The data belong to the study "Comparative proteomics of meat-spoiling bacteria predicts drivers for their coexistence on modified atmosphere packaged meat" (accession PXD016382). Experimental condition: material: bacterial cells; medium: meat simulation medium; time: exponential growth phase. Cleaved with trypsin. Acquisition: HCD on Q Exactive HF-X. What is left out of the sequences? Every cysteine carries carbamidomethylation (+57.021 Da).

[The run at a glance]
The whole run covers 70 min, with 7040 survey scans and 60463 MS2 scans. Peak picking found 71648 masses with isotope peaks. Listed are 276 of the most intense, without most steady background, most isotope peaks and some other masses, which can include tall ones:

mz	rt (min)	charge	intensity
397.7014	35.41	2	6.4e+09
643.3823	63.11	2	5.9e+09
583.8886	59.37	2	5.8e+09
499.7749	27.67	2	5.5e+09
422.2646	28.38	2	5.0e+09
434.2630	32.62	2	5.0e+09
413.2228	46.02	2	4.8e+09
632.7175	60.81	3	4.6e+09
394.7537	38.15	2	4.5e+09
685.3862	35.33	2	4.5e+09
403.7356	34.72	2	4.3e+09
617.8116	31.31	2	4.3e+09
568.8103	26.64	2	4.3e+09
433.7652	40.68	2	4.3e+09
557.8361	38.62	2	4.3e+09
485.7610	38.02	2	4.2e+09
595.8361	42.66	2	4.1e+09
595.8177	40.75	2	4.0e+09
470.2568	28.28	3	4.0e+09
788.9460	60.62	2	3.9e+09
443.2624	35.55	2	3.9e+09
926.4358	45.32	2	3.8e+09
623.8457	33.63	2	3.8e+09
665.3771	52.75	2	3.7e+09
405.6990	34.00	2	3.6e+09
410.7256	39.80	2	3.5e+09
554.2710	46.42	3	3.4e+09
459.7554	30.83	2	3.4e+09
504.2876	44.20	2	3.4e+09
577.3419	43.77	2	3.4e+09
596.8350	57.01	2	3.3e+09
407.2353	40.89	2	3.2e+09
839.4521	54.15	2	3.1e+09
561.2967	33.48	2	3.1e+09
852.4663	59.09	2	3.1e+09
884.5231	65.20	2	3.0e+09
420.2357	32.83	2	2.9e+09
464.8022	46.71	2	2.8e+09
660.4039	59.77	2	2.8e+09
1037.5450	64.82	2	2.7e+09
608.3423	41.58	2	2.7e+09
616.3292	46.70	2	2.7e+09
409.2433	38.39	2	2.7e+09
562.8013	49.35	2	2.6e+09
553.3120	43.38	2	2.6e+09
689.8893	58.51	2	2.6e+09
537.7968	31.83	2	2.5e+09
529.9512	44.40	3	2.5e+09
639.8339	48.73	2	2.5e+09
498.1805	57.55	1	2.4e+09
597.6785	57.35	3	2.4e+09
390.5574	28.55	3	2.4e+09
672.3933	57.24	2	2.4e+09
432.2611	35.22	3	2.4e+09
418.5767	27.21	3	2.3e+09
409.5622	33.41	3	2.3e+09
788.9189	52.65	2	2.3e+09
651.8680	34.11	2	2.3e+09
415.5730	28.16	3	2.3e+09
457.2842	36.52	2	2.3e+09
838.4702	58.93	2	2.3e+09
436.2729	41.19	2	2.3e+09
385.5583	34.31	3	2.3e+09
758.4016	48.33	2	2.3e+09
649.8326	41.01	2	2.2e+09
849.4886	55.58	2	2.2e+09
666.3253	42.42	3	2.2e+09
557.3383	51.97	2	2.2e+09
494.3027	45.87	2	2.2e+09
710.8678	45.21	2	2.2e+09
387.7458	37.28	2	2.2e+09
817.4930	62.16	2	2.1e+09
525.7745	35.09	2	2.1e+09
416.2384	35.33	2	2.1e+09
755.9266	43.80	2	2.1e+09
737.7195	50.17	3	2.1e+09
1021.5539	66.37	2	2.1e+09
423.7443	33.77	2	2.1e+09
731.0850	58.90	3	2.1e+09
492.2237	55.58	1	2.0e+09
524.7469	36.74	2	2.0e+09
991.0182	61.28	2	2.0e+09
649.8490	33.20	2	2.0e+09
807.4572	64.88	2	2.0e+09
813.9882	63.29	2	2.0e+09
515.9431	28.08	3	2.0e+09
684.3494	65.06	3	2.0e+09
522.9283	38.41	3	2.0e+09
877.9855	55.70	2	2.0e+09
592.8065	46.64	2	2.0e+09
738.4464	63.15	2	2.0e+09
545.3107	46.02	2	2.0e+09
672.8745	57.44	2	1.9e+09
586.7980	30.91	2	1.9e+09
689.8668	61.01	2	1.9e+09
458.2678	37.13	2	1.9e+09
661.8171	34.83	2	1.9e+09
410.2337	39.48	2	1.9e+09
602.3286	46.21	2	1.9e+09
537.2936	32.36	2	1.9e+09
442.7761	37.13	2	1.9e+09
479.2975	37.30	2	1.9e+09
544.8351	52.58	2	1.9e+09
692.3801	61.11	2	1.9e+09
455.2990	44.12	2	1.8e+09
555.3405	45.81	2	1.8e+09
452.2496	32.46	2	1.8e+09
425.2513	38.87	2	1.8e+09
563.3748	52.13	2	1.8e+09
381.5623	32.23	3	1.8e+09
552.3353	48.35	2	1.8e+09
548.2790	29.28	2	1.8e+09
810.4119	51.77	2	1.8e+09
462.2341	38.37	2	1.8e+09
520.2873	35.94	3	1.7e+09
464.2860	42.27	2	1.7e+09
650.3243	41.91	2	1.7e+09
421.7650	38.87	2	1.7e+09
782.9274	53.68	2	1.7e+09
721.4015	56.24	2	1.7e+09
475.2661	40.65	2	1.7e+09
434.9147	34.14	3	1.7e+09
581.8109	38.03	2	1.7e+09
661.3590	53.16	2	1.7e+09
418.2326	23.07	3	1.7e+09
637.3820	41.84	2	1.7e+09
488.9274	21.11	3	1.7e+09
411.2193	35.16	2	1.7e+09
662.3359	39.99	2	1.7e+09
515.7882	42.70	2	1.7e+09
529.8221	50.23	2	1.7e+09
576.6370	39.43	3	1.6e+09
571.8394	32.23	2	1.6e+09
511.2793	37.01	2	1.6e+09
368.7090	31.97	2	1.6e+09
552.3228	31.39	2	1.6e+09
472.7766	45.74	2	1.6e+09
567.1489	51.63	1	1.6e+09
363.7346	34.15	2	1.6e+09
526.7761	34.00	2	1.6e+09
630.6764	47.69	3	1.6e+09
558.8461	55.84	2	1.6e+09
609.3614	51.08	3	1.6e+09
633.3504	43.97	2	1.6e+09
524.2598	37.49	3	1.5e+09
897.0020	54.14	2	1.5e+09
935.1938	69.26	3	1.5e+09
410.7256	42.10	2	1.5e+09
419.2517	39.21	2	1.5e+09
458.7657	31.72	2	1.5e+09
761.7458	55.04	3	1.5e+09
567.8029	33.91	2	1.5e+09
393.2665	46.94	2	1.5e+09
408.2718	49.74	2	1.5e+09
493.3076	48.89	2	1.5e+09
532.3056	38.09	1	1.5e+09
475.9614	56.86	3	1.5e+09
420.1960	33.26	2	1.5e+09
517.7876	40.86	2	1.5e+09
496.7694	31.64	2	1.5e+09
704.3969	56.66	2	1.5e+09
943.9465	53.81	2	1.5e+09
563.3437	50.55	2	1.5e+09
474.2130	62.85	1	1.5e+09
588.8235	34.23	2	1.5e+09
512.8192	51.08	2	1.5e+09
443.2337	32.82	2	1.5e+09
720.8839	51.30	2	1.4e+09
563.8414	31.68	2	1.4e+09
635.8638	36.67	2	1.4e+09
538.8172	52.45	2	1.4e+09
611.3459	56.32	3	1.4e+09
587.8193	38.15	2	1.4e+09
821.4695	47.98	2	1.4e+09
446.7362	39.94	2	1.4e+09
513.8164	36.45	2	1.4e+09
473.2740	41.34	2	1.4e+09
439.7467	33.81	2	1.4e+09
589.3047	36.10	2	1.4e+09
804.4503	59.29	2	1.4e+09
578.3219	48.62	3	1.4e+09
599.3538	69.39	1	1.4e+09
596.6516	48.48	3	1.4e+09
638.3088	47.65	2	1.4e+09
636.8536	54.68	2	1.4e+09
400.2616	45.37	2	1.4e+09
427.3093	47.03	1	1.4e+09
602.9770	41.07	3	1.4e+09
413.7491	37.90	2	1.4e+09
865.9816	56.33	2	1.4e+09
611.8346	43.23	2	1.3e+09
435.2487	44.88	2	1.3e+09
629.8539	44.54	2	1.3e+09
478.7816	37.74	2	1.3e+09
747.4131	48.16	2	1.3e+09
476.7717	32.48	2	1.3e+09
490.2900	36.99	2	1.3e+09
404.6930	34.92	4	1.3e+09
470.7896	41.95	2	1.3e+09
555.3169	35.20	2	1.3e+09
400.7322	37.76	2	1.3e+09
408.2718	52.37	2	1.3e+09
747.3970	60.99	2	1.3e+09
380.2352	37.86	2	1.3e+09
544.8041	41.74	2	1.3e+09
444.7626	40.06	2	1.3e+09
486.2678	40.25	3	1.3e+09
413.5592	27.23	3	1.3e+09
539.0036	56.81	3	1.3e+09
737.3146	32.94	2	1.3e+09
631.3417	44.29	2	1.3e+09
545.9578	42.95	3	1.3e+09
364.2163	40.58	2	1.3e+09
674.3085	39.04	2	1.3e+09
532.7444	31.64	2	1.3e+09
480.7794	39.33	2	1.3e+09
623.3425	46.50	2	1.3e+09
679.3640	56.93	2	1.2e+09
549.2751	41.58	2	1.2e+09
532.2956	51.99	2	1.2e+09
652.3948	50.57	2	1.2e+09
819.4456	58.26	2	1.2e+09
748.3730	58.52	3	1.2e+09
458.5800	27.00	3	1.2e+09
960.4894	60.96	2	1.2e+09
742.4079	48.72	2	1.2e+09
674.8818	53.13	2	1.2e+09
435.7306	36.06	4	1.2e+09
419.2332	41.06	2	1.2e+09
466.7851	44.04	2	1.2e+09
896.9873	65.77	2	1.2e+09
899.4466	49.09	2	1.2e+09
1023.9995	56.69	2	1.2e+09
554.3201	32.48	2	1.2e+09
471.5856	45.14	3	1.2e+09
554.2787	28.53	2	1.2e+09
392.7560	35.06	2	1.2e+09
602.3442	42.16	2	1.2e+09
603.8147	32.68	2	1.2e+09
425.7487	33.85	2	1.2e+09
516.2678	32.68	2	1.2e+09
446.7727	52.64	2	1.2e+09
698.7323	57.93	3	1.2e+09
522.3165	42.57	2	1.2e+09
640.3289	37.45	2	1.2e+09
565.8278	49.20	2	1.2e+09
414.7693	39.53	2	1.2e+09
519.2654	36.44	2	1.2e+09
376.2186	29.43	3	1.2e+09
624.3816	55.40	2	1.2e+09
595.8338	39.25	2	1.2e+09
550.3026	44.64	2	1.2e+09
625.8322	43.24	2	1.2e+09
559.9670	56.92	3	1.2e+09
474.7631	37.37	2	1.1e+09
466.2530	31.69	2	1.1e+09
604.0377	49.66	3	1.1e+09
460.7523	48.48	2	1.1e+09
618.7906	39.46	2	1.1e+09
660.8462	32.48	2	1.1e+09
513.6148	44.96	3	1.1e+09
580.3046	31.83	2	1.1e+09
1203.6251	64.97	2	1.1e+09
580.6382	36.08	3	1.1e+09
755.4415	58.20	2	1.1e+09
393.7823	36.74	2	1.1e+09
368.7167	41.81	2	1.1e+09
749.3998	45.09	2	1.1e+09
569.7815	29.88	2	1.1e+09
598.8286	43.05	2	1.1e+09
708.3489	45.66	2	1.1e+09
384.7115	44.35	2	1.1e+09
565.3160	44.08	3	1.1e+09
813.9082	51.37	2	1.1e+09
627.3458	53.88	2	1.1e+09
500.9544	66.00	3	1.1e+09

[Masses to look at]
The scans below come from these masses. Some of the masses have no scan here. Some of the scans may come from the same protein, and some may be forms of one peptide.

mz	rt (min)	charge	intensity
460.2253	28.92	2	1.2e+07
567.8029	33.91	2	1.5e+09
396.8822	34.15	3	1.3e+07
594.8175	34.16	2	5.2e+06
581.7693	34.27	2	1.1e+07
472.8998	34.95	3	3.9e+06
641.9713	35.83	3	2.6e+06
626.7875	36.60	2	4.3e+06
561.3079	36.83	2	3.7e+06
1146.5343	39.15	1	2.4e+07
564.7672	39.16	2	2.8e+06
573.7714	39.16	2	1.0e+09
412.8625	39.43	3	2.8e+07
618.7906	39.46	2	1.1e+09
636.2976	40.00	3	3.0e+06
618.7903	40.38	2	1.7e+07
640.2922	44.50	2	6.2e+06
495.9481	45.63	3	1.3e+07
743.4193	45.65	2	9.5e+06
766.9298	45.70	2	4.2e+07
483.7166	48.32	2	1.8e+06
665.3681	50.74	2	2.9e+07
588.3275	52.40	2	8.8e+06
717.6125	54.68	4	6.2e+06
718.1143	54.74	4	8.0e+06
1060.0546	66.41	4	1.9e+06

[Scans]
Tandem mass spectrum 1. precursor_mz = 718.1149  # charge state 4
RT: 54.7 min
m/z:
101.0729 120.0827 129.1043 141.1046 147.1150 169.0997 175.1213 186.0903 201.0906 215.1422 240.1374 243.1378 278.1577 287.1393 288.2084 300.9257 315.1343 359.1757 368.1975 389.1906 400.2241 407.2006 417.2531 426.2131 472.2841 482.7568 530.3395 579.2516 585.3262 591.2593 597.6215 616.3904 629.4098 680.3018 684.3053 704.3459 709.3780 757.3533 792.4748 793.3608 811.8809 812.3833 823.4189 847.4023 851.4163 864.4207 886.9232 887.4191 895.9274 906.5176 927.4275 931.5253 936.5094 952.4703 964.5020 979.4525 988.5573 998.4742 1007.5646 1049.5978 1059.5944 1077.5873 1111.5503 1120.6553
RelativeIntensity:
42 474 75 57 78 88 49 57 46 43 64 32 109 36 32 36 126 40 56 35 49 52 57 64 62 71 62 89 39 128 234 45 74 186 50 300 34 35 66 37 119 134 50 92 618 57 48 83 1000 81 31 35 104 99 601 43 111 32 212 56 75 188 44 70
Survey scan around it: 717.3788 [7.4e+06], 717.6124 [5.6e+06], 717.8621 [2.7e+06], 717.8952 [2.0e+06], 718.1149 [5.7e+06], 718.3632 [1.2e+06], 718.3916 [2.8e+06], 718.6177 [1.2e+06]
Matched peaks: y1 +K at 147.12, y2 +M at 278.16, y3 +E at 407.20, y5 +GD at 579.25, y6 +T at 680.30, y8 +AI at 864.42, y9 +D at 979.45, y15 2+ at 811.88, y16 2+ +A at 847.40, y17 2+ +P at 895.93, y17 3+ at 597.62, y18 2+ +L at 952.47, b5 at 591.26, b6 +L at 704.35, b7 +F at 851.42, b7 2+ at 426.21, b8 +L at 964.50, b8 2+ at 482.76, b9 +L at 1077.59, y1-H2O at 129.10, y3-H2O at 389.19, y17-H2O 2+ at 886.92, y17-NH3 2+ at 887.42, a7 at 823.42, a8 at 936.51, a9 at 1049.60, int PA-CO at 141.10, int PA at 169.10, int IT at 215.14, int PAA at 240.14, int PAAQ at 368.20, immonium Q at 101.07, immonium F at 120.08, y15 2+ M+1 at 812.38
Candidates, best first:
#1 RFDGDLFLLPAAQNSDKDAITGDEMK as its M+2 isotope	very high, 99%
From: Septum site-determining protein MinD (minD, A0A1D2KDS7)

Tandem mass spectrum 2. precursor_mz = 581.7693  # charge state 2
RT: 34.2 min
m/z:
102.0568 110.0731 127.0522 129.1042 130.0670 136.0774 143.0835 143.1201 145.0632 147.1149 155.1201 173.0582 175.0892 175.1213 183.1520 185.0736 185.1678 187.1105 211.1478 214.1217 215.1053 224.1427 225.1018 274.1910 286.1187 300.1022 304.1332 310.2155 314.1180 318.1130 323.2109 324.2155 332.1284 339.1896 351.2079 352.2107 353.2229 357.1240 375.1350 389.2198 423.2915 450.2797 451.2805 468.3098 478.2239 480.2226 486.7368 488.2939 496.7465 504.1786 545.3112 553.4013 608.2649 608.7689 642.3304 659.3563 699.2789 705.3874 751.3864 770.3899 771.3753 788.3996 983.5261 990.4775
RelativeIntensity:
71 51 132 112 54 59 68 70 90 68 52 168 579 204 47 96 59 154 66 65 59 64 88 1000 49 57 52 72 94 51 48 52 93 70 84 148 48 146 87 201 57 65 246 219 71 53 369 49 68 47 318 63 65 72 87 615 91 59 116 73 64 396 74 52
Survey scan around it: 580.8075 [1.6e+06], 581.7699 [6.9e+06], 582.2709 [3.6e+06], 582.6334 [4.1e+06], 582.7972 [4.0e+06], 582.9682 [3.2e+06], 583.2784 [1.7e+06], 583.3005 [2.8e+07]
Matched peaks: y1 +R at 175.12, y2 +V at 274.19, y3 +D at 389.22, y4 +V at 488.29, y5 +G at 545.31, y6 +N at 659.36, y7 +E at 788.40, y8 +W(+15.99) at 990.48, b2 +GD at 173.06, b3 +W(+15.99) at 375.14, b4 +E at 504.18, y6-NH3 at 642.33, y7-H2O at 770.39, y7-NH3 at 771.38, y8-H2O 2+ at 486.74, b3-H2O at 357.12, a2 at 145.06, int VD-CO at 187.11, int VD at 215.11, int W(+15.99)E-CO at 304.13, int W(+15.99)E-H2O at 314.12, int DW(+15.99) at 318.11, int W(+15.99)E at 332.13, immonium E at 102.06
Candidates, best first:
#1 GDW(+15.99)ENGVDVR	high, 90%
From: Formate acetyltransferase (pflB, A0A2X0QM41)

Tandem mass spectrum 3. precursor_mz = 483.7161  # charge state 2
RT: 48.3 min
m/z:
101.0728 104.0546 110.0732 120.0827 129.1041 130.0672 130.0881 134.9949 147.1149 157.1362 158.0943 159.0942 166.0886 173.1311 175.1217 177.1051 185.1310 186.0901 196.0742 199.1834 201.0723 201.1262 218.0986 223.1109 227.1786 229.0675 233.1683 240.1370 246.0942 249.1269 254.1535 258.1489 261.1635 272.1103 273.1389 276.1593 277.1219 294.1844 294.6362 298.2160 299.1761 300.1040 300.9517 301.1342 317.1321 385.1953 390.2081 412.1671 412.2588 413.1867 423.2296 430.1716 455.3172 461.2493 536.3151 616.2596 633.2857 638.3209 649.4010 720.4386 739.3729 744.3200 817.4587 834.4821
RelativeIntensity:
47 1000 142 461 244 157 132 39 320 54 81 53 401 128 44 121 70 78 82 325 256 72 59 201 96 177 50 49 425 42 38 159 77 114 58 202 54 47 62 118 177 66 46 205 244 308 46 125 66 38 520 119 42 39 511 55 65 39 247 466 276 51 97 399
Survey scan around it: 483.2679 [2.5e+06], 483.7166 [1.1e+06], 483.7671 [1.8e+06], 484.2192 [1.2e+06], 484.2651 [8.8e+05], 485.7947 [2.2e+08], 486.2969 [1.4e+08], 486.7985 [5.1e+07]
Matched peaks: y1 +F at 166.09, y2 +G at 223.11, b2 +HY at 301.13, b4 +EW at 616.26, b5 +Q at 744.32, b3-H2O at 412.17, a2 at 273.14, immonium Q at 101.07, immonium H at 110.07, immonium F at 120.08, immonium W at 159.09
Candidates, best first:
#1 HYEWQGF	moderate, 70%
From: Formate acetyltransferase (pflB, A0A2X0QM41), if the peptide is right

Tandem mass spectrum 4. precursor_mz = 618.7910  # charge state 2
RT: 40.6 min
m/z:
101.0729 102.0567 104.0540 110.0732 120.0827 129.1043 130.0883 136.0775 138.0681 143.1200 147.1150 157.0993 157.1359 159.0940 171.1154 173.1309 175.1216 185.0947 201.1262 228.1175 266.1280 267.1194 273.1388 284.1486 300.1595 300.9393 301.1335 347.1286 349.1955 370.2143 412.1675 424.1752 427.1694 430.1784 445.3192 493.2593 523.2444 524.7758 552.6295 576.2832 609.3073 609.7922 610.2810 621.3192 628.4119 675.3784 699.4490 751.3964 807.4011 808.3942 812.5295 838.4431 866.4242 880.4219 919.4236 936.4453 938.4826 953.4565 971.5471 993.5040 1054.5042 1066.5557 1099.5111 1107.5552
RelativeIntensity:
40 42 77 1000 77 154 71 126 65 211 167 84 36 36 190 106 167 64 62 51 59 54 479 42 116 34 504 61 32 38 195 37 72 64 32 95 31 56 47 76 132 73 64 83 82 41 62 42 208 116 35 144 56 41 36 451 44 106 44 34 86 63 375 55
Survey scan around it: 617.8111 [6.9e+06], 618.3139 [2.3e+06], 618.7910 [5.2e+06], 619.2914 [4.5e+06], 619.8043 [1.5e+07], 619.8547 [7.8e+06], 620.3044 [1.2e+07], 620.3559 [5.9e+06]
Matched peaks: y1 +R at 175.12, y4 +GFN at 493.26, y5 +Q at 621.32, y6 +W at 807.40, y7 +E at 936.45, y8 +Y at 1099.51, b2 +HY at 301.13, b3 +E at 430.18, y7-NH3 at 919.42, b3-H2O at 412.17, a2 at 273.14, parent-NH3 2+ at 610.28, immonium Q at 101.07, immonium E at 102.06, immonium H at 110.07, immonium F at 120.08, immonium Y at 136.08, immonium W at 159.09
Candidates, best first:
#1 HYEWQGFNR	very high, 99%
From: Formate acetyltransferase (pflB, A0A2X0QM41)

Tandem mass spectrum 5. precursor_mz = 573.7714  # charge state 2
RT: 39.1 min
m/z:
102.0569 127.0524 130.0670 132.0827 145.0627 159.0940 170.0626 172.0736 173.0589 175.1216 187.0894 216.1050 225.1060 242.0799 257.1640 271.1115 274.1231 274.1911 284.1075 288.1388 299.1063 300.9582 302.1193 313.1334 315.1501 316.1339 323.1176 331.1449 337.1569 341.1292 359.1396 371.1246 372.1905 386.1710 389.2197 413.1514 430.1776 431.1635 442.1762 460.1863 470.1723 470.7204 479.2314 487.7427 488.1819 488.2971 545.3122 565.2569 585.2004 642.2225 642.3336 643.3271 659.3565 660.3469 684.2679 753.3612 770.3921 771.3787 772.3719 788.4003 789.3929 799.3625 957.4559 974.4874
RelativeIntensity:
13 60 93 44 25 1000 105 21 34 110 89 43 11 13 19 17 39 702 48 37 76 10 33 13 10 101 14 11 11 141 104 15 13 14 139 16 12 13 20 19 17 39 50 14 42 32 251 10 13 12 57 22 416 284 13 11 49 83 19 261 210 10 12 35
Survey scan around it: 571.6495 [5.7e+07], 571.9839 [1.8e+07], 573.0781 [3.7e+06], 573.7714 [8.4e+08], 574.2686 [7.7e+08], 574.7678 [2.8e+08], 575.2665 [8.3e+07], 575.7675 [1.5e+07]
Relative to scan 2, this peptide measures about 16.00 Da lighter. The peaks in common include scan 2's b2, y1, y2, y3, y5, y6 and y7. Shifted by that mass: that scan's b3 to 359.14, b4 to 488.18, y8 to 974.49.
Matched peaks: y1 +R at 175.12, y2 +V at 274.19, y3 +D at 389.22, y5 +GV at 545.31, y6 +N at 659.36, y7 +E at 788.40, y8 +W at 974.49, y8 2+ at 487.74, b2 +GD at 173.06, b3 +W at 359.14, b4 +E at 488.18, y2-NH3 at 257.16, y3-NH3 at 372.19, y6-NH3 at 642.33, y7-H2O at 770.39, y7-NH3 at 771.38, y8-NH3 at 957.46, y8-NH3 2+ at 479.23, b3-H2O at 341.13, b4-H2O at 470.17, b5-NH3 at 585.20, b6-NH3 at 642.22, a2 at 145.06, a3 at 331.14, a4 at 460.19, parent-NH3 2+ at 565.26, int NG at 172.07, int DW-CO at 274.12, int WE-CO at 288.14, int DW at 302.12, int WE at 316.13, int NGVD at 386.17, int DWE-H2O at 413.15, int WEN at 430.18, int DWE at 431.16, immonium E at 102.06, immonium W at 159.09
Candidates, best first:
#1 GDWENGVDVR	very high, 99%
From: Formate acetyltransferase (pflB, A0A2X0QM41)

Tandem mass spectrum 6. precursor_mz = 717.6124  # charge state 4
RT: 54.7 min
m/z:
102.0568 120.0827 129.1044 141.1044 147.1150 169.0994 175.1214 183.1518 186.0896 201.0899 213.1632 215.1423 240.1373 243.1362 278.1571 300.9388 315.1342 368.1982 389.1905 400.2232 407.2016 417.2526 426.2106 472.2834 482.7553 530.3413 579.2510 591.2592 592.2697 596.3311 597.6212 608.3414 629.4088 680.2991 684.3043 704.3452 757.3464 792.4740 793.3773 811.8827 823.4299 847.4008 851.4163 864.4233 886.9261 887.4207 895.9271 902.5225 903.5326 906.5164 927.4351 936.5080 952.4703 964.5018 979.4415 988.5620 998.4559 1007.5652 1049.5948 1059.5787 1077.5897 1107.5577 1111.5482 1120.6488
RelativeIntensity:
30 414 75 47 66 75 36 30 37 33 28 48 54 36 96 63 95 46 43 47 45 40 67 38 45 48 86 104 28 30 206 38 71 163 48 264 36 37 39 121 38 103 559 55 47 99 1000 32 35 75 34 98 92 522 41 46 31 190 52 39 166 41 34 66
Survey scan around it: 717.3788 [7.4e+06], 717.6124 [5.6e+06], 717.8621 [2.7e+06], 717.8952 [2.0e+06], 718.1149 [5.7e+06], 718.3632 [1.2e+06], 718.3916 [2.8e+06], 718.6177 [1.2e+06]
Matched peaks: y1 +K at 147.12, y2 +M at 278.16, y3 +E at 407.20, y5 +GD at 579.25, y6 +T at 680.30, y8 +AI at 864.42, y10 +KD at 1107.56, y15 2+ at 811.88, y16 2+ +A at 847.40, y17 2+ +P at 895.93, y17 3+ at 597.62, y18 2+ +L at 952.47, b5 at 591.26, b6 +L at 704.35, b7 +F at 851.42, b7 2+ at 426.21, b8 +L at 964.50, b8 2+ at 482.76, b9 +L at 1077.59, b15 2+ at 823.43, y1-H2O at 129.10, y3-H2O at 389.19, y17-H2O 2+ at 886.93, y17-NH3 2+ at 887.42, b9-H2O at 1059.58, a8 at 936.51, a9 at 1049.59, int PA-CO at 141.10, int PA at 169.10, int IT at 215.14, int PAA at 240.14, int PAAQ at 368.20, immonium E at 102.06, immonium F at 120.08
Candidates, best first:
#1 RFDGDLFLLPAAQNSDKDAITGDEMK	very high, 99%
From: Septum site-determining protein MinD (minD, A0A1D2KDS7)

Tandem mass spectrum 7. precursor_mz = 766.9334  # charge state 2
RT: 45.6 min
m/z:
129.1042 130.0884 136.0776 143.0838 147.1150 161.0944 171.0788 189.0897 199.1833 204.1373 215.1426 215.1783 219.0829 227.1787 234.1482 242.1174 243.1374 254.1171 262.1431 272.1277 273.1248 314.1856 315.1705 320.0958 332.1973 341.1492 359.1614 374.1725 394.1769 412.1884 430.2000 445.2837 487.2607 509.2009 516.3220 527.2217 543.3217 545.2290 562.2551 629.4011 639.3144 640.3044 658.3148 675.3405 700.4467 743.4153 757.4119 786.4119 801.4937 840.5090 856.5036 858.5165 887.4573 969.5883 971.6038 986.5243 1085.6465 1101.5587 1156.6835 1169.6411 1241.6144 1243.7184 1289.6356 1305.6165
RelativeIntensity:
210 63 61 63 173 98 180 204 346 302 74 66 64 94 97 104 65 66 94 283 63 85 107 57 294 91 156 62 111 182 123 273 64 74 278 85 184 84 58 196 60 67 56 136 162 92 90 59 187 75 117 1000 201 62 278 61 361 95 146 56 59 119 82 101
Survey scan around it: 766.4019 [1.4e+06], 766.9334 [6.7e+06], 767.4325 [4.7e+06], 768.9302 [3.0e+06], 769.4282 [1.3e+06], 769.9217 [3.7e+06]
Matched peaks: y1 +K at 147.12, y2 +G at 204.14, y3 +Q at 332.20, y4 +L at 445.28, y5 +A at 516.32, y6 +L at 629.40, y7 +A at 700.45, y8 +T at 801.49, y9 +G at 858.52, y10 +L at 971.60, y11 +N at 1085.65, y11 2+ at 543.32, y12 +A at 1156.68, y13 +S at 1243.72, b2 +ST at 189.09, b6 at 562.26, b7 +L at 675.34, y1-H2O at 129.10, y1-NH3 at 130.09, y3-H2O at 314.19, y3-NH3 at 315.17, y9-H2O at 840.51, b2-H2O at 171.08, b3-H2O at 272.13, b4-H2O at 359.16, b5-H2O at 430.20, b6-NH3 at 545.23, b7-NH3 at 658.31, a2 at 161.09, a3 at 262.14, int SAN at 273.12, int TSAN at 374.17
Candidates, best first:
#1 STTSANLGTALALQGK	high, 90%
From: Septum site-determining protein MinD (minD, A0A1D2KDS7)
Probably co-isolated: IIGM(+15.99)DVTDQPALDK (2+), giving b2 at 227.18, y7 at 786.41, y8 at 887.46, y9 at 986.52, y10 at 1101.56, y12 at 1305.62

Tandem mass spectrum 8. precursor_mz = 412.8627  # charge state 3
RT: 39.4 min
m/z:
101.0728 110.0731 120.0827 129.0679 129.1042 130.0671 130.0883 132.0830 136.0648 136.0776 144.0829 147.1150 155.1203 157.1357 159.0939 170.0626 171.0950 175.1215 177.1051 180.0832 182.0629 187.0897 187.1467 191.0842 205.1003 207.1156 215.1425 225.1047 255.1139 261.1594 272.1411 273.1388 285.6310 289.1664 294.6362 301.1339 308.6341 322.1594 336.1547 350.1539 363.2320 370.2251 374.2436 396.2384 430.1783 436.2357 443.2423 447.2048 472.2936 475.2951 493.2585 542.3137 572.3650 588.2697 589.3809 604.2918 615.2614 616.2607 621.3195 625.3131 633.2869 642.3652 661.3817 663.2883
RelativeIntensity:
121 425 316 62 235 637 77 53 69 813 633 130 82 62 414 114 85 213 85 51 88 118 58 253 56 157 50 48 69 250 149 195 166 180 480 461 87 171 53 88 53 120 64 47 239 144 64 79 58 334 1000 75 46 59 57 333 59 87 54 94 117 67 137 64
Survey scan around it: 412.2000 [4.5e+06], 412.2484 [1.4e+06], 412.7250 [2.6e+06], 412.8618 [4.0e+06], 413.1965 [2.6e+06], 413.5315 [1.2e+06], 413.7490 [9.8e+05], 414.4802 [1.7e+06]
The same neutral mass as scan 4, in a different charge state. Shared peaks include that scan's b2, b3, y1, y4 and y5.
Matched peaks: y1 +R at 175.12, y2 +N at 289.17, y3 +F at 436.24, y4 +G at 493.26, y5 +Q at 621.32, b2 +HY at 301.13, b3 +E at 430.18, b4 +W at 616.26, b4 2+ at 308.63, y2-NH3 at 272.14, y5-NH3 at 604.29, a2 at 273.14, int GF-CO at 177.11, int GF at 205.10, int QGFN at 447.20, immonium Q at 101.07, immonium H at 110.07, immonium F at 120.08, immonium Y at 136.08, immonium W at 159.09
Candidates, best first:
#1 HYEWQGFNR	very high, 99%
From: Formate acetyltransferase (pflB, A0A2X0QM41)

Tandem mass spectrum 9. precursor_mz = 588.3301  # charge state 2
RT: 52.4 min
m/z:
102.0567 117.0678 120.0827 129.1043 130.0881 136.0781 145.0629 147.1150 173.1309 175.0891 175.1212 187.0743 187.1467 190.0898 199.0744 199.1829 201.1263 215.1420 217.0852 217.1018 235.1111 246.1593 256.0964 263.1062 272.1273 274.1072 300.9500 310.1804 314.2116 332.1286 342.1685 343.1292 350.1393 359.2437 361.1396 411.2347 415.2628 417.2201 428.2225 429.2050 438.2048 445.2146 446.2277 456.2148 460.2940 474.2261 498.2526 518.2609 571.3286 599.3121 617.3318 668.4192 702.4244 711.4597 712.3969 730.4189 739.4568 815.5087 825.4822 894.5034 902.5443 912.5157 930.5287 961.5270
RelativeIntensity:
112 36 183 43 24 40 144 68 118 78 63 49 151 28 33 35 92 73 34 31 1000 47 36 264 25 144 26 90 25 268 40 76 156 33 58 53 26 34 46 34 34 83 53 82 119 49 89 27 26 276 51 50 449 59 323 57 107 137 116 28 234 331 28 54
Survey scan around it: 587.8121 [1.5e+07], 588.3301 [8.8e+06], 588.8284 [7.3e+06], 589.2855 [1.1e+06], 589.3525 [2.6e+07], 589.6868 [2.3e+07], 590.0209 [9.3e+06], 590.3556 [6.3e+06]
Matched peaks: y1 +R at 175.12, y2 +A at 246.16, y3 +L at 359.24, y4 +T at 460.29, y6 +IE at 702.42, y7 +L at 815.51, y8 +S at 902.54, b2 +SG at 145.06, b3 +E at 274.11, b4 +S at 361.14, b5 +L at 474.23, y5-H2O at 571.33, b3-H2O at 256.10, b4-H2O at 343.13, b5-H2O at 456.21, a2 at 117.07, a5 at 446.23, int SLI at 314.21, immonium E at 102.06
Candidates, best first:
#1 SGESLIETLAR	high, 90%
From: NUDIX domain-containing protein (CNY62_06645, A0A1D2L5I8)
Probably co-isolated: DFSLITSTYK (2+), giving y1 at 147.12, b2 at 263.11, y2 at 310.18, b3 at 350.14, y5 at 599.31, y6 at 712.40, y7 at 825.48, y8 at 912.52

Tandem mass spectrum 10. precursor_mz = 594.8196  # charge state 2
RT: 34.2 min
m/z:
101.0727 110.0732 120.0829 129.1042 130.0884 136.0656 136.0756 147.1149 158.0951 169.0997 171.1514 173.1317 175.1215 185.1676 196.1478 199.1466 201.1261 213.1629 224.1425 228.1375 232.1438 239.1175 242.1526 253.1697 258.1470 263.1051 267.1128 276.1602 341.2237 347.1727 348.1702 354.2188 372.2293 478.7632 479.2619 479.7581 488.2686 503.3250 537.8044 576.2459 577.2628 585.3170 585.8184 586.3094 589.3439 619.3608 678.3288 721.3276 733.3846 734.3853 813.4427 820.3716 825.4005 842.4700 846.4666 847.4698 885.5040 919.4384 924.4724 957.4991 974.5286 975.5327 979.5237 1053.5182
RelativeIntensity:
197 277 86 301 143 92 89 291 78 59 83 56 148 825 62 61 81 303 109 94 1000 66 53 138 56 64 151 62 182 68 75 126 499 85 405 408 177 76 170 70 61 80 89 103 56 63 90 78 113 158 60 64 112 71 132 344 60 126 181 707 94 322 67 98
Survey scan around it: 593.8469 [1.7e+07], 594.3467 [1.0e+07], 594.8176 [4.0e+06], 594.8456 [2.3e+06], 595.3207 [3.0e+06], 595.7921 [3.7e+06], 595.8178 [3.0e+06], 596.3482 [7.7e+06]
Matched peaks: y1 +R at 175.12, y2 +G at 232.14, y3 +D at 347.17, y7 at 820.37, y8 +V at 919.44, b7 at 842.47, b8 +D at 957.50, y1-NH3 at 158.10, b2-NH3 at 253.17, parent-H2O 2+ at 585.82, parent-NH3 2+ at 586.31
Candidates, best first:
#1 IRVNMVEDGR	very high, 99%
From: Septum site-determining protein MinD (minD, A0A1D2KDS7)
Probably co-isolated: LVQLDDKVEK (2+), giving y1 at 147.11, b2 at 213.16, y2 at 276.16, b3 at 341.22, y4 at 503.33, y6 at 733.38, y7 at 846.47, y8 at 974.53

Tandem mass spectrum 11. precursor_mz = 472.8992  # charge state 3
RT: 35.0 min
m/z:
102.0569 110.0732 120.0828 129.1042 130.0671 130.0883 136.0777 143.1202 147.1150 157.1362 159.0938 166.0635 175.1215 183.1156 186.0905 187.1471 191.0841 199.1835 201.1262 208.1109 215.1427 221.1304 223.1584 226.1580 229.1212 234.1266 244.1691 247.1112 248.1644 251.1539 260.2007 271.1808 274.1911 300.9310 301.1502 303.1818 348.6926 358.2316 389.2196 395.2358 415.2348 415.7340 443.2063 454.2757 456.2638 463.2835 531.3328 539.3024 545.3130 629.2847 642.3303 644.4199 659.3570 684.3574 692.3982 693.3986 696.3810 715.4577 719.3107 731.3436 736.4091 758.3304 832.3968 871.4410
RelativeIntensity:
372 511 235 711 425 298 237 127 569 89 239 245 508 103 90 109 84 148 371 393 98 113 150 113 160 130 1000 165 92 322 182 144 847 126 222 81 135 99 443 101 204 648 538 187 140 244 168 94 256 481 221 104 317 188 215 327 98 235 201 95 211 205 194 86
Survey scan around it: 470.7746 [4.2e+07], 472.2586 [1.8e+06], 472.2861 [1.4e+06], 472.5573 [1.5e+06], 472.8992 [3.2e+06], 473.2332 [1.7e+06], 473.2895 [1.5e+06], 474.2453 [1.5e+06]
Relative to scan 5, this peptide measures about 270.15 Da heavier. Shared peaks include scan 5's y1, y2, y3, y5 and y6. Shifted by that mass: scan 5's b2 to 443.21 (b4 here), b3 to 629.28 (b5 here), b4 to 758.33 (b6 here).
Matched peaks: y1 +R at 175.12, y2 +V at 274.19, y3 +D at 389.22, y5 +GV at 545.31, y6 +N at 659.36, b4 at 443.21, b5 +W at 629.28, b6 +E at 758.33, y6-NH3 at 642.33, immonium E at 102.06, immonium W at 159.09
Candidates, best first:
#1 NRGDWENGVDVR	very high, 99%
From: Formate acetyltransferase (pflB, A0A2X0QM41)

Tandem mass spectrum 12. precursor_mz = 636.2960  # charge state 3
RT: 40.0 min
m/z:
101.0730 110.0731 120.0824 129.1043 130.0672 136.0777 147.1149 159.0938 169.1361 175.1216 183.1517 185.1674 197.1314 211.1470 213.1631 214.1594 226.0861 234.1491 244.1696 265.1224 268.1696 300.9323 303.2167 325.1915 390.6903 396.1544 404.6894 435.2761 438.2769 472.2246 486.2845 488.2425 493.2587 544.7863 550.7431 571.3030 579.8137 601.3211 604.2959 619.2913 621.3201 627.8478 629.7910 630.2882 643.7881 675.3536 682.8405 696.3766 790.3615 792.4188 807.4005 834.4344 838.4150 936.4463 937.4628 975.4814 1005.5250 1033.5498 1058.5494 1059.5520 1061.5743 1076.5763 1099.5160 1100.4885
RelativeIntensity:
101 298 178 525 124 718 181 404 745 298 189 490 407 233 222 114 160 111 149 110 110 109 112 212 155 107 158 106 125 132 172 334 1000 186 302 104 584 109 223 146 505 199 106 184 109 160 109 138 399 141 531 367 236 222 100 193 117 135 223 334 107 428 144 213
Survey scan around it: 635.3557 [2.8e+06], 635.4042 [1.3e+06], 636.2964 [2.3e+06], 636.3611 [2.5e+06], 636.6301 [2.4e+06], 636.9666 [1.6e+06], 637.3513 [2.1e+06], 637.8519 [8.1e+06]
Relative to scan 4, this peptide measures about 670.30 Da heavier. Recurring here: scan 4's y1, y4, y5, y6, y7 and y8. Moved by the same mass: scan 4's b3 to 1100.49 (b9 here).
Matched peaks: y1 +R at 175.12, y4 +GFN at 493.26, y5 +Q at 621.32, y6 +W at 807.40, y7 +E at 936.45, y8 +Y at 1099.52, y10 2+ +KH at 682.84, b2 +(-17.03)-QN at 226.09, b7 2+ at 404.69, b9 +YE at 1100.49, b9 2+ at 550.74, b10 2+ +W at 643.79, y5-NH3 at 604.30, b4-H2O at 396.15, b7-H2O at 790.36, parent-H2O 3+ at 630.29, immonium Q at 101.07, immonium H at 110.07, immonium F at 120.08, immonium Y at 136.08, immonium W at 159.09
Candidates, best first:
#1 (-17.03)-QNSTEKHYEWQGFNR	very high, 99%
From: Formate acetyltransferase (pflB, A0A2X0QM41)

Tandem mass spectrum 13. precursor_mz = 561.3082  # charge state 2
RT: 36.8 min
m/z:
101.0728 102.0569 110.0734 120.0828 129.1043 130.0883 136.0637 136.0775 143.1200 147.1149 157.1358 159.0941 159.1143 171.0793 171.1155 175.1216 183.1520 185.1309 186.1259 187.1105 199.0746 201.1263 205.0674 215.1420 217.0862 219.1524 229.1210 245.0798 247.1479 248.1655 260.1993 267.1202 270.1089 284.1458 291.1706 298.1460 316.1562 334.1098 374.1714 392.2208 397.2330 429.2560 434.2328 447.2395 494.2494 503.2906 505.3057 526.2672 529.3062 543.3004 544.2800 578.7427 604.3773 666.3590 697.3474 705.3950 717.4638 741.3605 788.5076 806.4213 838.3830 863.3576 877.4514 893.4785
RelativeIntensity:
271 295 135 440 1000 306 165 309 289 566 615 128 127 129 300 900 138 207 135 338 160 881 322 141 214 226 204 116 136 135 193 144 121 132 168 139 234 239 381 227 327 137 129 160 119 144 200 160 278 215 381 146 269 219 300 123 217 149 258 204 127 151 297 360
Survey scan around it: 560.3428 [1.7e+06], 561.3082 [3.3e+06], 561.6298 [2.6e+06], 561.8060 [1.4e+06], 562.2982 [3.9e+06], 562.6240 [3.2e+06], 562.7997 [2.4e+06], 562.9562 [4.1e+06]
Matched peaks: y1 +K at 147.11, y3 +SG at 291.17, y4 +T at 392.22, y5 +I at 505.31, y6 +V at 604.38, y7 +I at 717.46, y8 +A at 788.51, b2 +M(+15.99)G at 205.07, b3 +E at 334.11, y1-H2O at 129.10, y1-NH3 at 130.09, y2-H2O at 186.13, y2-NH3 at 187.11, parent-CH4SO 2+ at 529.31, immonium E at 102.06
Candidates, best first:
#1 M(+15.99)GEAIVITSGK	very high, 99%
From: Septum site-determining protein MinD (minD, A0A1D2KDS7)

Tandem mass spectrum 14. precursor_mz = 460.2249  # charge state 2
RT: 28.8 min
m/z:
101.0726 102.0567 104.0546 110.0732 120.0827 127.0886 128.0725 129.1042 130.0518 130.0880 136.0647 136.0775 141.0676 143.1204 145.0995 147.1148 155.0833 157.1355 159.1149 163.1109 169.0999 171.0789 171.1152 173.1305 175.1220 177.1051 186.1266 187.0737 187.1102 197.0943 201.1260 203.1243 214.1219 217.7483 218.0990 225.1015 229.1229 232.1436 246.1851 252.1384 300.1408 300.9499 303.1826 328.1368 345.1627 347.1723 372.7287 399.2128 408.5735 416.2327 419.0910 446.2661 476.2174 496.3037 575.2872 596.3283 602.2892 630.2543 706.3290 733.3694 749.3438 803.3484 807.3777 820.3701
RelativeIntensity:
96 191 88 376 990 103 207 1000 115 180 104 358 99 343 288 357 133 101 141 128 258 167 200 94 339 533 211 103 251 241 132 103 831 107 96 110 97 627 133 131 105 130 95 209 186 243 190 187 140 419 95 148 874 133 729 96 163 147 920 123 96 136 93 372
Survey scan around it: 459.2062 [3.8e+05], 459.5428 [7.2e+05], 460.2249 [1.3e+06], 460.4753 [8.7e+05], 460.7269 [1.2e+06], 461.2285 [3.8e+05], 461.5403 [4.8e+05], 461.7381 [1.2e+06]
Against scan 10, the neutral mass is about 269.19 Da lighter. The peaks in common include that scan's y1, y2, y3 and y7.
Matched peaks: y1 +R at 175.12, y2 +G at 232.14, y3 +D at 347.17, y4 +E at 476.22, y5 +V at 575.29, y6 +M at 706.33, y7 +N at 820.37, b2 +VN at 214.12, b3 +M at 345.16, y7-NH3 at 803.35, b2-NH3 at 197.09, b3-NH3 at 328.14, a2 at 186.13, immonium E at 102.06, immonium M at 104.05
Candidates, best first:
#1 VNMVEDGR	very high, 99%
From: Septum site-determining protein MinD (minD, A0A1D2KDS7)

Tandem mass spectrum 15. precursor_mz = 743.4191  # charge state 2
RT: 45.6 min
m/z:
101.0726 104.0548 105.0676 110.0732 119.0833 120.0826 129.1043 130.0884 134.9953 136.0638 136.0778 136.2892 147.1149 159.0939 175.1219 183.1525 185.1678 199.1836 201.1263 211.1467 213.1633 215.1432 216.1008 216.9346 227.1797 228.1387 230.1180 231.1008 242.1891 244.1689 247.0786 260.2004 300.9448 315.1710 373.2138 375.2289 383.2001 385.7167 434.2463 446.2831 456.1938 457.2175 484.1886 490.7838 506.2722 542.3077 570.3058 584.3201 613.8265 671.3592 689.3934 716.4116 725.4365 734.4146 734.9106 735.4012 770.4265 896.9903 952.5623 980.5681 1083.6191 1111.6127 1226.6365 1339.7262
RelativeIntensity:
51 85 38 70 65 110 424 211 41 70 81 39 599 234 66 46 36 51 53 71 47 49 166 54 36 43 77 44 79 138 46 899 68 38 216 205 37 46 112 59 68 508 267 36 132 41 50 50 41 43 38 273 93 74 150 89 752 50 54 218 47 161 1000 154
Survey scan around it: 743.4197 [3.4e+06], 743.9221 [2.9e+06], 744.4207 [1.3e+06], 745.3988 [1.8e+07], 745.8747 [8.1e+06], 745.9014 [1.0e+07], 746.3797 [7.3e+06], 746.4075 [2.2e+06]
Matched peaks: y1 +K at 147.11, y2 +I at 260.20, y3 +D at 375.23, y4 +M at 506.27, y6 +PL at 716.41, b5 at 584.32, b6 +S at 671.36, b7 +V at 770.43, b7 2+ at 385.72, b8 2+ +P at 434.25, b9 +L at 980.57, b9 2+ at 490.78, b10 +M at 1111.61, b11 +D at 1226.64, b11 2+ at 613.83, b12 +I at 1339.73, y1-H2O at 129.10, y1-NH3 at 130.09, y2-H2O at 242.19, a10 at 1083.62, parent-H2O 2+ at 734.41, parent-NH3 2+ at 734.91, int PL-CO at 183.15, int PL at 211.15, int MD at 247.08, int PLMD at 457.22, int PLMDI at 570.31, immonium Q at 101.07, immonium M at 104.05
Candidates, best first:
#1 RIQGESVPLMDIK	very high, 99%
From: Septum site-determining protein MinD (minD, A0A1D2KDS7)

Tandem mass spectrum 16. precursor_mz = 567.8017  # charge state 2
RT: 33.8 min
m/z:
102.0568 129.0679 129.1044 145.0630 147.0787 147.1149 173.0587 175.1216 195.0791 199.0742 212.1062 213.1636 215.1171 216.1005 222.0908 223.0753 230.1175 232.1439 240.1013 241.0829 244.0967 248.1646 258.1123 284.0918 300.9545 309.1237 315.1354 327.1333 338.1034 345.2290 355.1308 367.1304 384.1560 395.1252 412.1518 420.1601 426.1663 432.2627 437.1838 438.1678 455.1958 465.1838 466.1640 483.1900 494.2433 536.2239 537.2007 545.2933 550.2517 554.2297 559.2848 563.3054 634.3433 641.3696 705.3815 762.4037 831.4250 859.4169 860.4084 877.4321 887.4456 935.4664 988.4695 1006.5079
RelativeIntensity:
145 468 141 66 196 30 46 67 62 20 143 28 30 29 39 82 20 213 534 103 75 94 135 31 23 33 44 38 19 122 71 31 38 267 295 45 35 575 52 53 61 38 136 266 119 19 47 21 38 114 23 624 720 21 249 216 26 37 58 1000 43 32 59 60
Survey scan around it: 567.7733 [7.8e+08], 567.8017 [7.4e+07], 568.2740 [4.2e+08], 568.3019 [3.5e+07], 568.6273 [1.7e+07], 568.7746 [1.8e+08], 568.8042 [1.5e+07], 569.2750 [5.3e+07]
Matched peaks: -
Candidates, best first: unassigned

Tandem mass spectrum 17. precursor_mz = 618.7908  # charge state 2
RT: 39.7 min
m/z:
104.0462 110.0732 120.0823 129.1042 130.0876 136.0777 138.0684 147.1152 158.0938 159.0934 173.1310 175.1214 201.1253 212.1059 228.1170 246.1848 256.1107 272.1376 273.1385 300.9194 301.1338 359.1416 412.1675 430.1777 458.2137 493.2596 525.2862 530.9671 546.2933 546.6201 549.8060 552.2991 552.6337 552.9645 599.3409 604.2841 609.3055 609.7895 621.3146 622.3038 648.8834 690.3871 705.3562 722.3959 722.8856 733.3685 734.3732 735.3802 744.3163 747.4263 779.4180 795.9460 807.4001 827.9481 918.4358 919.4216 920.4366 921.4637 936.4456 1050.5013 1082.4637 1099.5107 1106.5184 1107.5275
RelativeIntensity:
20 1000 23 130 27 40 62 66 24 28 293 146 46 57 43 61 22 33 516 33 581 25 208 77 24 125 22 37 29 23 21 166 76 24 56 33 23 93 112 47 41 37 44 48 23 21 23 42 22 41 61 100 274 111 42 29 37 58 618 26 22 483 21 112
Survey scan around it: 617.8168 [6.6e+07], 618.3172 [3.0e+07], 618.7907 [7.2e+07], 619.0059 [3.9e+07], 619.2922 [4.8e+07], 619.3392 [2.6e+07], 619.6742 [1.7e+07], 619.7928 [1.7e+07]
Same precursor as scan 4. Shared peaks include scan 4's b2, b3, y1, y4, y5, y6, y7 and y8.
Matched peaks: y1 +R at 175.12, y4 +GFN at 493.26, y5 +Q at 621.31, y6 +W at 807.40, y7 +E at 936.45, y8 +Y at 1099.51, b2 +HY at 301.13, b3 +E at 430.18, b5 +WQ at 744.32, y1-NH3 at 158.09, y2-NH3 at 272.14, y7-H2O at 918.44, y7-NH3 at 919.42, b3-H2O at 412.17, a2 at 273.14, parent-H2O 2+ at 609.79, immonium H at 110.07, immonium F at 120.08, immonium Y at 136.08, immonium W at 159.09
Candidates, best first:
#1 HYEWQGFNR	very high, 99%
From: Formate acetyltransferase (pflB, A0A2X0QM41)

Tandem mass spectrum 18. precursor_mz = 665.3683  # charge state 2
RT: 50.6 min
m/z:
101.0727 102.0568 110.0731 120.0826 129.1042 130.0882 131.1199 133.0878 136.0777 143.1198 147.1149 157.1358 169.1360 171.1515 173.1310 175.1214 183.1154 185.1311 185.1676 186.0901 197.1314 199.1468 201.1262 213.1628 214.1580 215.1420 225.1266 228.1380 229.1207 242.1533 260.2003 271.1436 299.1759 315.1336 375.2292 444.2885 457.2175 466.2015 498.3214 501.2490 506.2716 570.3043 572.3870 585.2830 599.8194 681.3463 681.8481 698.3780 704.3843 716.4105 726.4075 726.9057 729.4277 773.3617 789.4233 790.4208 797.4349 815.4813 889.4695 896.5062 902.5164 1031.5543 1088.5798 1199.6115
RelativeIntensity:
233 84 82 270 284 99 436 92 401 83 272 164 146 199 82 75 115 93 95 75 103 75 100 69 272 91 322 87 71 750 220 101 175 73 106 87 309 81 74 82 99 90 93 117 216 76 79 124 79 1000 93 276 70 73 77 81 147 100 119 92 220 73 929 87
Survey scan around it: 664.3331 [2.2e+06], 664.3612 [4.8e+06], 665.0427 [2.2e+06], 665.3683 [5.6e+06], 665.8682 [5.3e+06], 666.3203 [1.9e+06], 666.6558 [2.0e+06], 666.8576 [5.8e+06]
Relative to scan 15, this peptide measures about 156.10 Da lighter. The peaks in common include that scan's y1, y2, y3, y4 and y6.
Matched peaks: y1 +K at 147.11, y2 +I at 260.20, y3 +D at 375.23, y4 +M at 506.27, y6 +PL at 716.41, y7 +V at 815.48, y8 +S at 902.52, y9 +E at 1031.55, y10 +G at 1088.58, b2 +IQ at 242.15, b3 +G at 299.18, y1-H2O at 129.10, y1-NH3 at 130.09, y11-NH3 at 1199.61, y11-H2O 2+ at 599.82, b2-NH3 at 225.13, a2 at 214.16, int VP-CO at 169.14, int QG at 186.09, int VP at 197.13, int DI-CO at 201.13, int DI at 229.12, int QGE at 315.13, int PLMD at 457.22, int PLMDI at 570.30, immonium Q at 101.07, immonium E at 102.06
Candidates, best first:
#1 IQGESVPLMDIK	very high, 99%
From: Septum site-determining protein MinD (minD, A0A1D2KDS7)

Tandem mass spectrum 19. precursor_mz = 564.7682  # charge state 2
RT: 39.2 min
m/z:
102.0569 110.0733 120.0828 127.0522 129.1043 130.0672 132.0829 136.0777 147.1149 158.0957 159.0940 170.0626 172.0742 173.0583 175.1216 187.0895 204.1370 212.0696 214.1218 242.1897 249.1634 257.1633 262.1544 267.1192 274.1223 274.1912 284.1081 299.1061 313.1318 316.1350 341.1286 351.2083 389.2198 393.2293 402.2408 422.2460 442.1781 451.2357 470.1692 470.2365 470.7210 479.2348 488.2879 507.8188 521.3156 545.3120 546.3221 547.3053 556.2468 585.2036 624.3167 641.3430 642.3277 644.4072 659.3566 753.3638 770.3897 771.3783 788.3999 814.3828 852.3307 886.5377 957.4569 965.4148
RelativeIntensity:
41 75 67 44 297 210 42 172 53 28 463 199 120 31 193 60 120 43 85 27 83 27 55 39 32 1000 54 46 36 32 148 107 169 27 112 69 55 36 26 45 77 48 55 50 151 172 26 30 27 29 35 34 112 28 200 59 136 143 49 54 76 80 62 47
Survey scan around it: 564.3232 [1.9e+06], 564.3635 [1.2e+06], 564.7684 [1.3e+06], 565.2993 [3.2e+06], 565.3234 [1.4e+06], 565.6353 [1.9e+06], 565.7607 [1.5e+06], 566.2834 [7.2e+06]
Compared with scan 5, this peptide measures about 18.01 Da lighter. Shared peaks include scan 5's y1, y2, y3, y5, y6 and y7. Shifted by that mass: scan 5's b3 to 341.13, b4 to 470.17.
Matched peaks: y1 +R at 175.12, y2 +V at 274.19, y3 +D at 389.22, y4 +V at 488.29, y5 +G at 545.31, y6 +N at 659.36, y7 +E at 788.40, b3 +GD(-18.01)W at 341.13, b4 +E at 470.17, y1-NH3 at 158.10, y2-NH3 at 257.16, y6-H2O at 641.34, y6-NH3 at 642.33, y7-H2O at 770.39, y7-NH3 at 771.38, y8-NH3 at 957.46, y8-NH3 2+ at 479.23, a2 at 127.05, a3 at 313.13, a4 at 442.18, parent-NH3 2+ at 556.25, int NG at 172.07, int D(-18.01)W at 284.11, int WE at 316.14, immonium E at 102.06, immonium W at 159.09
Candidates, best first:
#1 GD(-18.01)WENGVDVR	moderate, 70%
#2 GDWE(-18.01)NGVDVR	very low, 15%
From: Formate acetyltransferase (pflB, A0A2X0QM41)

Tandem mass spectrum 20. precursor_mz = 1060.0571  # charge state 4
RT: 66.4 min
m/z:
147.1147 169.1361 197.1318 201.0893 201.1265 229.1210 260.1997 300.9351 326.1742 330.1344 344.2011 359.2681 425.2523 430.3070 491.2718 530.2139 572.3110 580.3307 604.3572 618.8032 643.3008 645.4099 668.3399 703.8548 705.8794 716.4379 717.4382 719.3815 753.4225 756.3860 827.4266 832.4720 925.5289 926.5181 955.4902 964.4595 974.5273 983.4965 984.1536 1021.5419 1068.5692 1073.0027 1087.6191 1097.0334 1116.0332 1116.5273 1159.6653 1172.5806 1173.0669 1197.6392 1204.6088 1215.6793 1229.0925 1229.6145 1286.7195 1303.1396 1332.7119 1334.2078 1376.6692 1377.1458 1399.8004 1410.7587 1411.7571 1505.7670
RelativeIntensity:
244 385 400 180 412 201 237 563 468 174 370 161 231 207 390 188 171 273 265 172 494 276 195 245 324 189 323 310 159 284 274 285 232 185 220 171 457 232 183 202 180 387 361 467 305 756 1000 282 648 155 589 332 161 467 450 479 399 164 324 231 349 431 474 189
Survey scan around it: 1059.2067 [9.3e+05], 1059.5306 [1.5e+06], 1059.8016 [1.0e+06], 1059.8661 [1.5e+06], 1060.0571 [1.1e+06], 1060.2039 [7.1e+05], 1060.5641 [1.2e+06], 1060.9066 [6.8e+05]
Matched peaks: -
Candidates, best first: unassigned

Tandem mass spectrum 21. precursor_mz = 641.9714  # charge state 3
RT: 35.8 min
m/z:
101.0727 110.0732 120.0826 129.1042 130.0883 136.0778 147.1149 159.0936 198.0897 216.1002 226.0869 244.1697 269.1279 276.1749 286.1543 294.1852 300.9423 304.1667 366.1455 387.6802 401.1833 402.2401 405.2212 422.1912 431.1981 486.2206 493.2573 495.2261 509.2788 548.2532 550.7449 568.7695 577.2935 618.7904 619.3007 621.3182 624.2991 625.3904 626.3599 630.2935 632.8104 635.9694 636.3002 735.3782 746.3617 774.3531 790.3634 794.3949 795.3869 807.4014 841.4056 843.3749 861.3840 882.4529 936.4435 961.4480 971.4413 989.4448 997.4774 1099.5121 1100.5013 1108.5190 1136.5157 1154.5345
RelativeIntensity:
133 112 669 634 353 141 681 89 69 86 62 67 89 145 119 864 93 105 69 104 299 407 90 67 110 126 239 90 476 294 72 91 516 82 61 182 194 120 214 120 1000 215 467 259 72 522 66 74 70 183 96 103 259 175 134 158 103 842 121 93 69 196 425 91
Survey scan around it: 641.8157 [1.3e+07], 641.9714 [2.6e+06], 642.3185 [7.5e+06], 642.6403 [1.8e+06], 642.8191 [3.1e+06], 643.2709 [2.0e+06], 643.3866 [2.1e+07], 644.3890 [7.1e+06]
Relative to scan 12, this peptide measures about 17.03 Da heavier. The peaks in common include scan 12's y4, y5, y6, y7 and y8.
Matched peaks: y4 at 493.26, y5 +Q at 621.32, y6 +W at 807.40, y7 +E at 936.44, y8 +Y at 1099.51, y9 2+ +H at 618.79, y13 2+ at 841.41, b4 at 431.20, b2-NH3 at 226.09, b8-NH3 at 971.44, b8-NH3 2+ at 486.22, b9-NH3 2+ at 550.74, a1 at 101.07, parent-H2O 3+ at 635.97, parent-NH3 3+ at 636.30, immonium H at 110.07, immonium F at 120.08, immonium Y at 136.08, immonium W at 159.09
Candidates, best first:
#1 QNSTEKHYEWQGFNR	very high, 99%
From: Formate acetyltransferase (pflB, A0A2X0QM41)
Probably co-isolated: ERDFPESQFK (2+), giving y1 at 147.11, b2 at 286.15, y2 at 294.19, b3 at 401.18, y4 at 509.28, b4 at 548.25, y6 at 735.38, b6 at 774.35, b7 at 861.38, y7 at 882.45, b8 at 989.44, y8 at 997.48, b9 at 1136.52

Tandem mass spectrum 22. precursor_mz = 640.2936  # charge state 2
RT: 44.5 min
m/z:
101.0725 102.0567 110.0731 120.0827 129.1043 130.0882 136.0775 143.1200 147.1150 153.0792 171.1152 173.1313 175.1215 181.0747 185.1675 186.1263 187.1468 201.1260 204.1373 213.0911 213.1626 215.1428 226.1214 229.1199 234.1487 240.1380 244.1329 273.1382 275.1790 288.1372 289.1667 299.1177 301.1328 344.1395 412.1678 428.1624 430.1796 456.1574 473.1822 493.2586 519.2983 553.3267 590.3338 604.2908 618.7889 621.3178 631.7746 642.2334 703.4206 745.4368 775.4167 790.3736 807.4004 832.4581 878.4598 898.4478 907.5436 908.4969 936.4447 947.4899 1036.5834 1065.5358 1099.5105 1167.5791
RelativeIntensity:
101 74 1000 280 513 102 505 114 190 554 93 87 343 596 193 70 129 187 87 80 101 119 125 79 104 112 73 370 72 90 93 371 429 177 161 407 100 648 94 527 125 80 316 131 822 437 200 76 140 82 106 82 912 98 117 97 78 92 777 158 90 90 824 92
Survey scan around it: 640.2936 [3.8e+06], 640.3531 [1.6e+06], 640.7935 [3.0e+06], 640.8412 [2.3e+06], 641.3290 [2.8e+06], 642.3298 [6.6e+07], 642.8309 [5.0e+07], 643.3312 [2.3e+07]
Against scan 4, the neutral mass is about 43.01 Da heavier. Shared peaks include scan 4's y1, y4, y5, y6, y7 and y8. Moved by the same mass: that scan's b2 to 344.14, b3 to 473.18.
Matched peaks: y1 +R at 175.12, y2 +N at 289.17, y4 +GF at 493.26, y5 +Q at 621.32, y6 +W at 807.40, y7 +E at 936.44, y8 +Y at 1099.51, b1 +(+43.01)-H at 181.07, b2 +Y at 344.14, b3 +E at 473.18, y5-NH3 at 604.29, y6-NH3 at 790.37, a1 at 153.08, parent-NH3 2+ at 631.77, immonium Q at 101.07, immonium E at 102.06, immonium H at 110.07, immonium F at 120.08, immonium Y at 136.08
Candidates, best first:
#1 (+43.01)-HYEWQGFNR	high, 90%
From: Formate acetyltransferase (pflB, A0A2X0QM41)

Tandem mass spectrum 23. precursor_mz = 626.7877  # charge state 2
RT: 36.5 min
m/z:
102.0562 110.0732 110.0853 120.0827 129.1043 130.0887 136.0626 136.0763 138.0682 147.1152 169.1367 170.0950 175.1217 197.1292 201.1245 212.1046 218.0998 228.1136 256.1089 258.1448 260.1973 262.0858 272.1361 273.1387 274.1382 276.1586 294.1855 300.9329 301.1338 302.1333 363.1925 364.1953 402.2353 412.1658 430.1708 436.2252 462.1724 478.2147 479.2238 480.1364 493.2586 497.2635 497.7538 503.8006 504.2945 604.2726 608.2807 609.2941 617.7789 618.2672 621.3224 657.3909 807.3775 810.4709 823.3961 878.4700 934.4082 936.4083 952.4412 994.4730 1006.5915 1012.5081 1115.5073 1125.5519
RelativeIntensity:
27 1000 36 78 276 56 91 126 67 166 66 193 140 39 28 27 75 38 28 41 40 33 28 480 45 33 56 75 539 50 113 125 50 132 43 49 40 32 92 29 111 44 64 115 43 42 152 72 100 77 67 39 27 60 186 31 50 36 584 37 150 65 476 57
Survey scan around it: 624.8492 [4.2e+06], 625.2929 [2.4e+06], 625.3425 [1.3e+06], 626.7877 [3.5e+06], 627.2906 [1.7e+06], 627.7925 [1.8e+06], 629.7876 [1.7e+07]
Compared with scan 4, this peptide measures about 15.99 Da heavier. The peaks in common include that scan's b2, y1, y4 and y5. Shifted by that mass: scan 4's y6 to 823.40, y7 to 952.44, y8 to 1115.51.
Matched peaks: y1 +R at 175.12, y4 +GFN at 493.26, y5 +Q at 621.32, y6 +W(+15.99) at 823.40, y7 +E at 952.44, y8 +Y at 1115.51, b2 +HY at 301.13, y2-NH3 at 272.14, b3-H2O at 412.17, a2 at 273.14, parent-H2O 2+ at 617.78, immonium E at 102.06, immonium H at 110.07, immonium F at 120.08, immonium Y at 136.08
Candidates, best first:
#1 HYEW(+15.99)QGFNR	moderate, 75%
From: Formate acetyltransferase (pflB, A0A2X0QM41), if the peptide is right

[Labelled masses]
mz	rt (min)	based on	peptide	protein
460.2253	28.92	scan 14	VNMVEDGR	minD
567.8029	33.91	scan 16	unknown	-
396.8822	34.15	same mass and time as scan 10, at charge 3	IRVNMVEDGR	minD
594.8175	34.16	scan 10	IRVNMVEDGR	minD
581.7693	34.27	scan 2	GDW(+15.99)ENGVDVR	pflB
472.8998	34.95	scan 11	NRGDWENGVDVR	pflB
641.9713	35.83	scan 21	QNSTEKHYEWQGFNR	pflB
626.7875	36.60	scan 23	HYEW(+15.99)QGFNR (uncertain)	pflB, if the peptide is right
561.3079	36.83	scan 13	M(+15.99)GEAIVITSGK	minD
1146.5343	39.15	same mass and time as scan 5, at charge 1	GDWENGVDVR	pflB
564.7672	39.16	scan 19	GD(-18.01)WENGVDVR (site uncertain)	pflB
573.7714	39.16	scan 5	GDWENGVDVR	pflB
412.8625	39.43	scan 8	HYEWQGFNR	pflB
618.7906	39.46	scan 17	HYEWQGFNR	pflB
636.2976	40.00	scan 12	(-17.03)-QNSTEKHYEWQGFNR	pflB
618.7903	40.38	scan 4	HYEWQGFNR	pflB
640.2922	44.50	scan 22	(+43.01)-HYEWQGFNR	pflB
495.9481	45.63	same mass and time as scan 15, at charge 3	RIQGESVPLMDIK	minD
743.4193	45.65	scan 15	RIQGESVPLMDIK	minD
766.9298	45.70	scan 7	STTSANLGTALALQGK	minD
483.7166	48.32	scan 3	HYEWQGF (uncertain)	pflB, if the peptide is right
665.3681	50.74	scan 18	IQGESVPLMDIK	minD
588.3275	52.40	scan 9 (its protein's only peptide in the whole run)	SGESLIETLAR	NUDIX domain-containing protein (A0A1D2L5I8) (rests on one peptide)
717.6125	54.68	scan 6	RFDGDLFLLPAAQNSDKDAITGDEMK	minD
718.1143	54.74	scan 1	RFDGDLFLLPAAQNSDKDAITGDEMK as its M+2 isotope	minD
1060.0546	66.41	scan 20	unknown	-

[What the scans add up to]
- Scans 1, 6, 7, 10, 13, 14, 15 and 18: 7 peptides of Septum site-determining protein MinD (minD, A0A1D2KDS7). These scans cover residues 1-11, 17-32, 79-104, 175-184 and 237-249 of its 264 residues.
- Scans 2, 4, 5, 8, 11, 12, 17, 19, 21 and 22: 4 peptides of Formate acetyltransferase (pflB, A0A2X0QM41). These scans cover residues 8-32 of its 755 residues. Scans 3 and 23 may belong here too.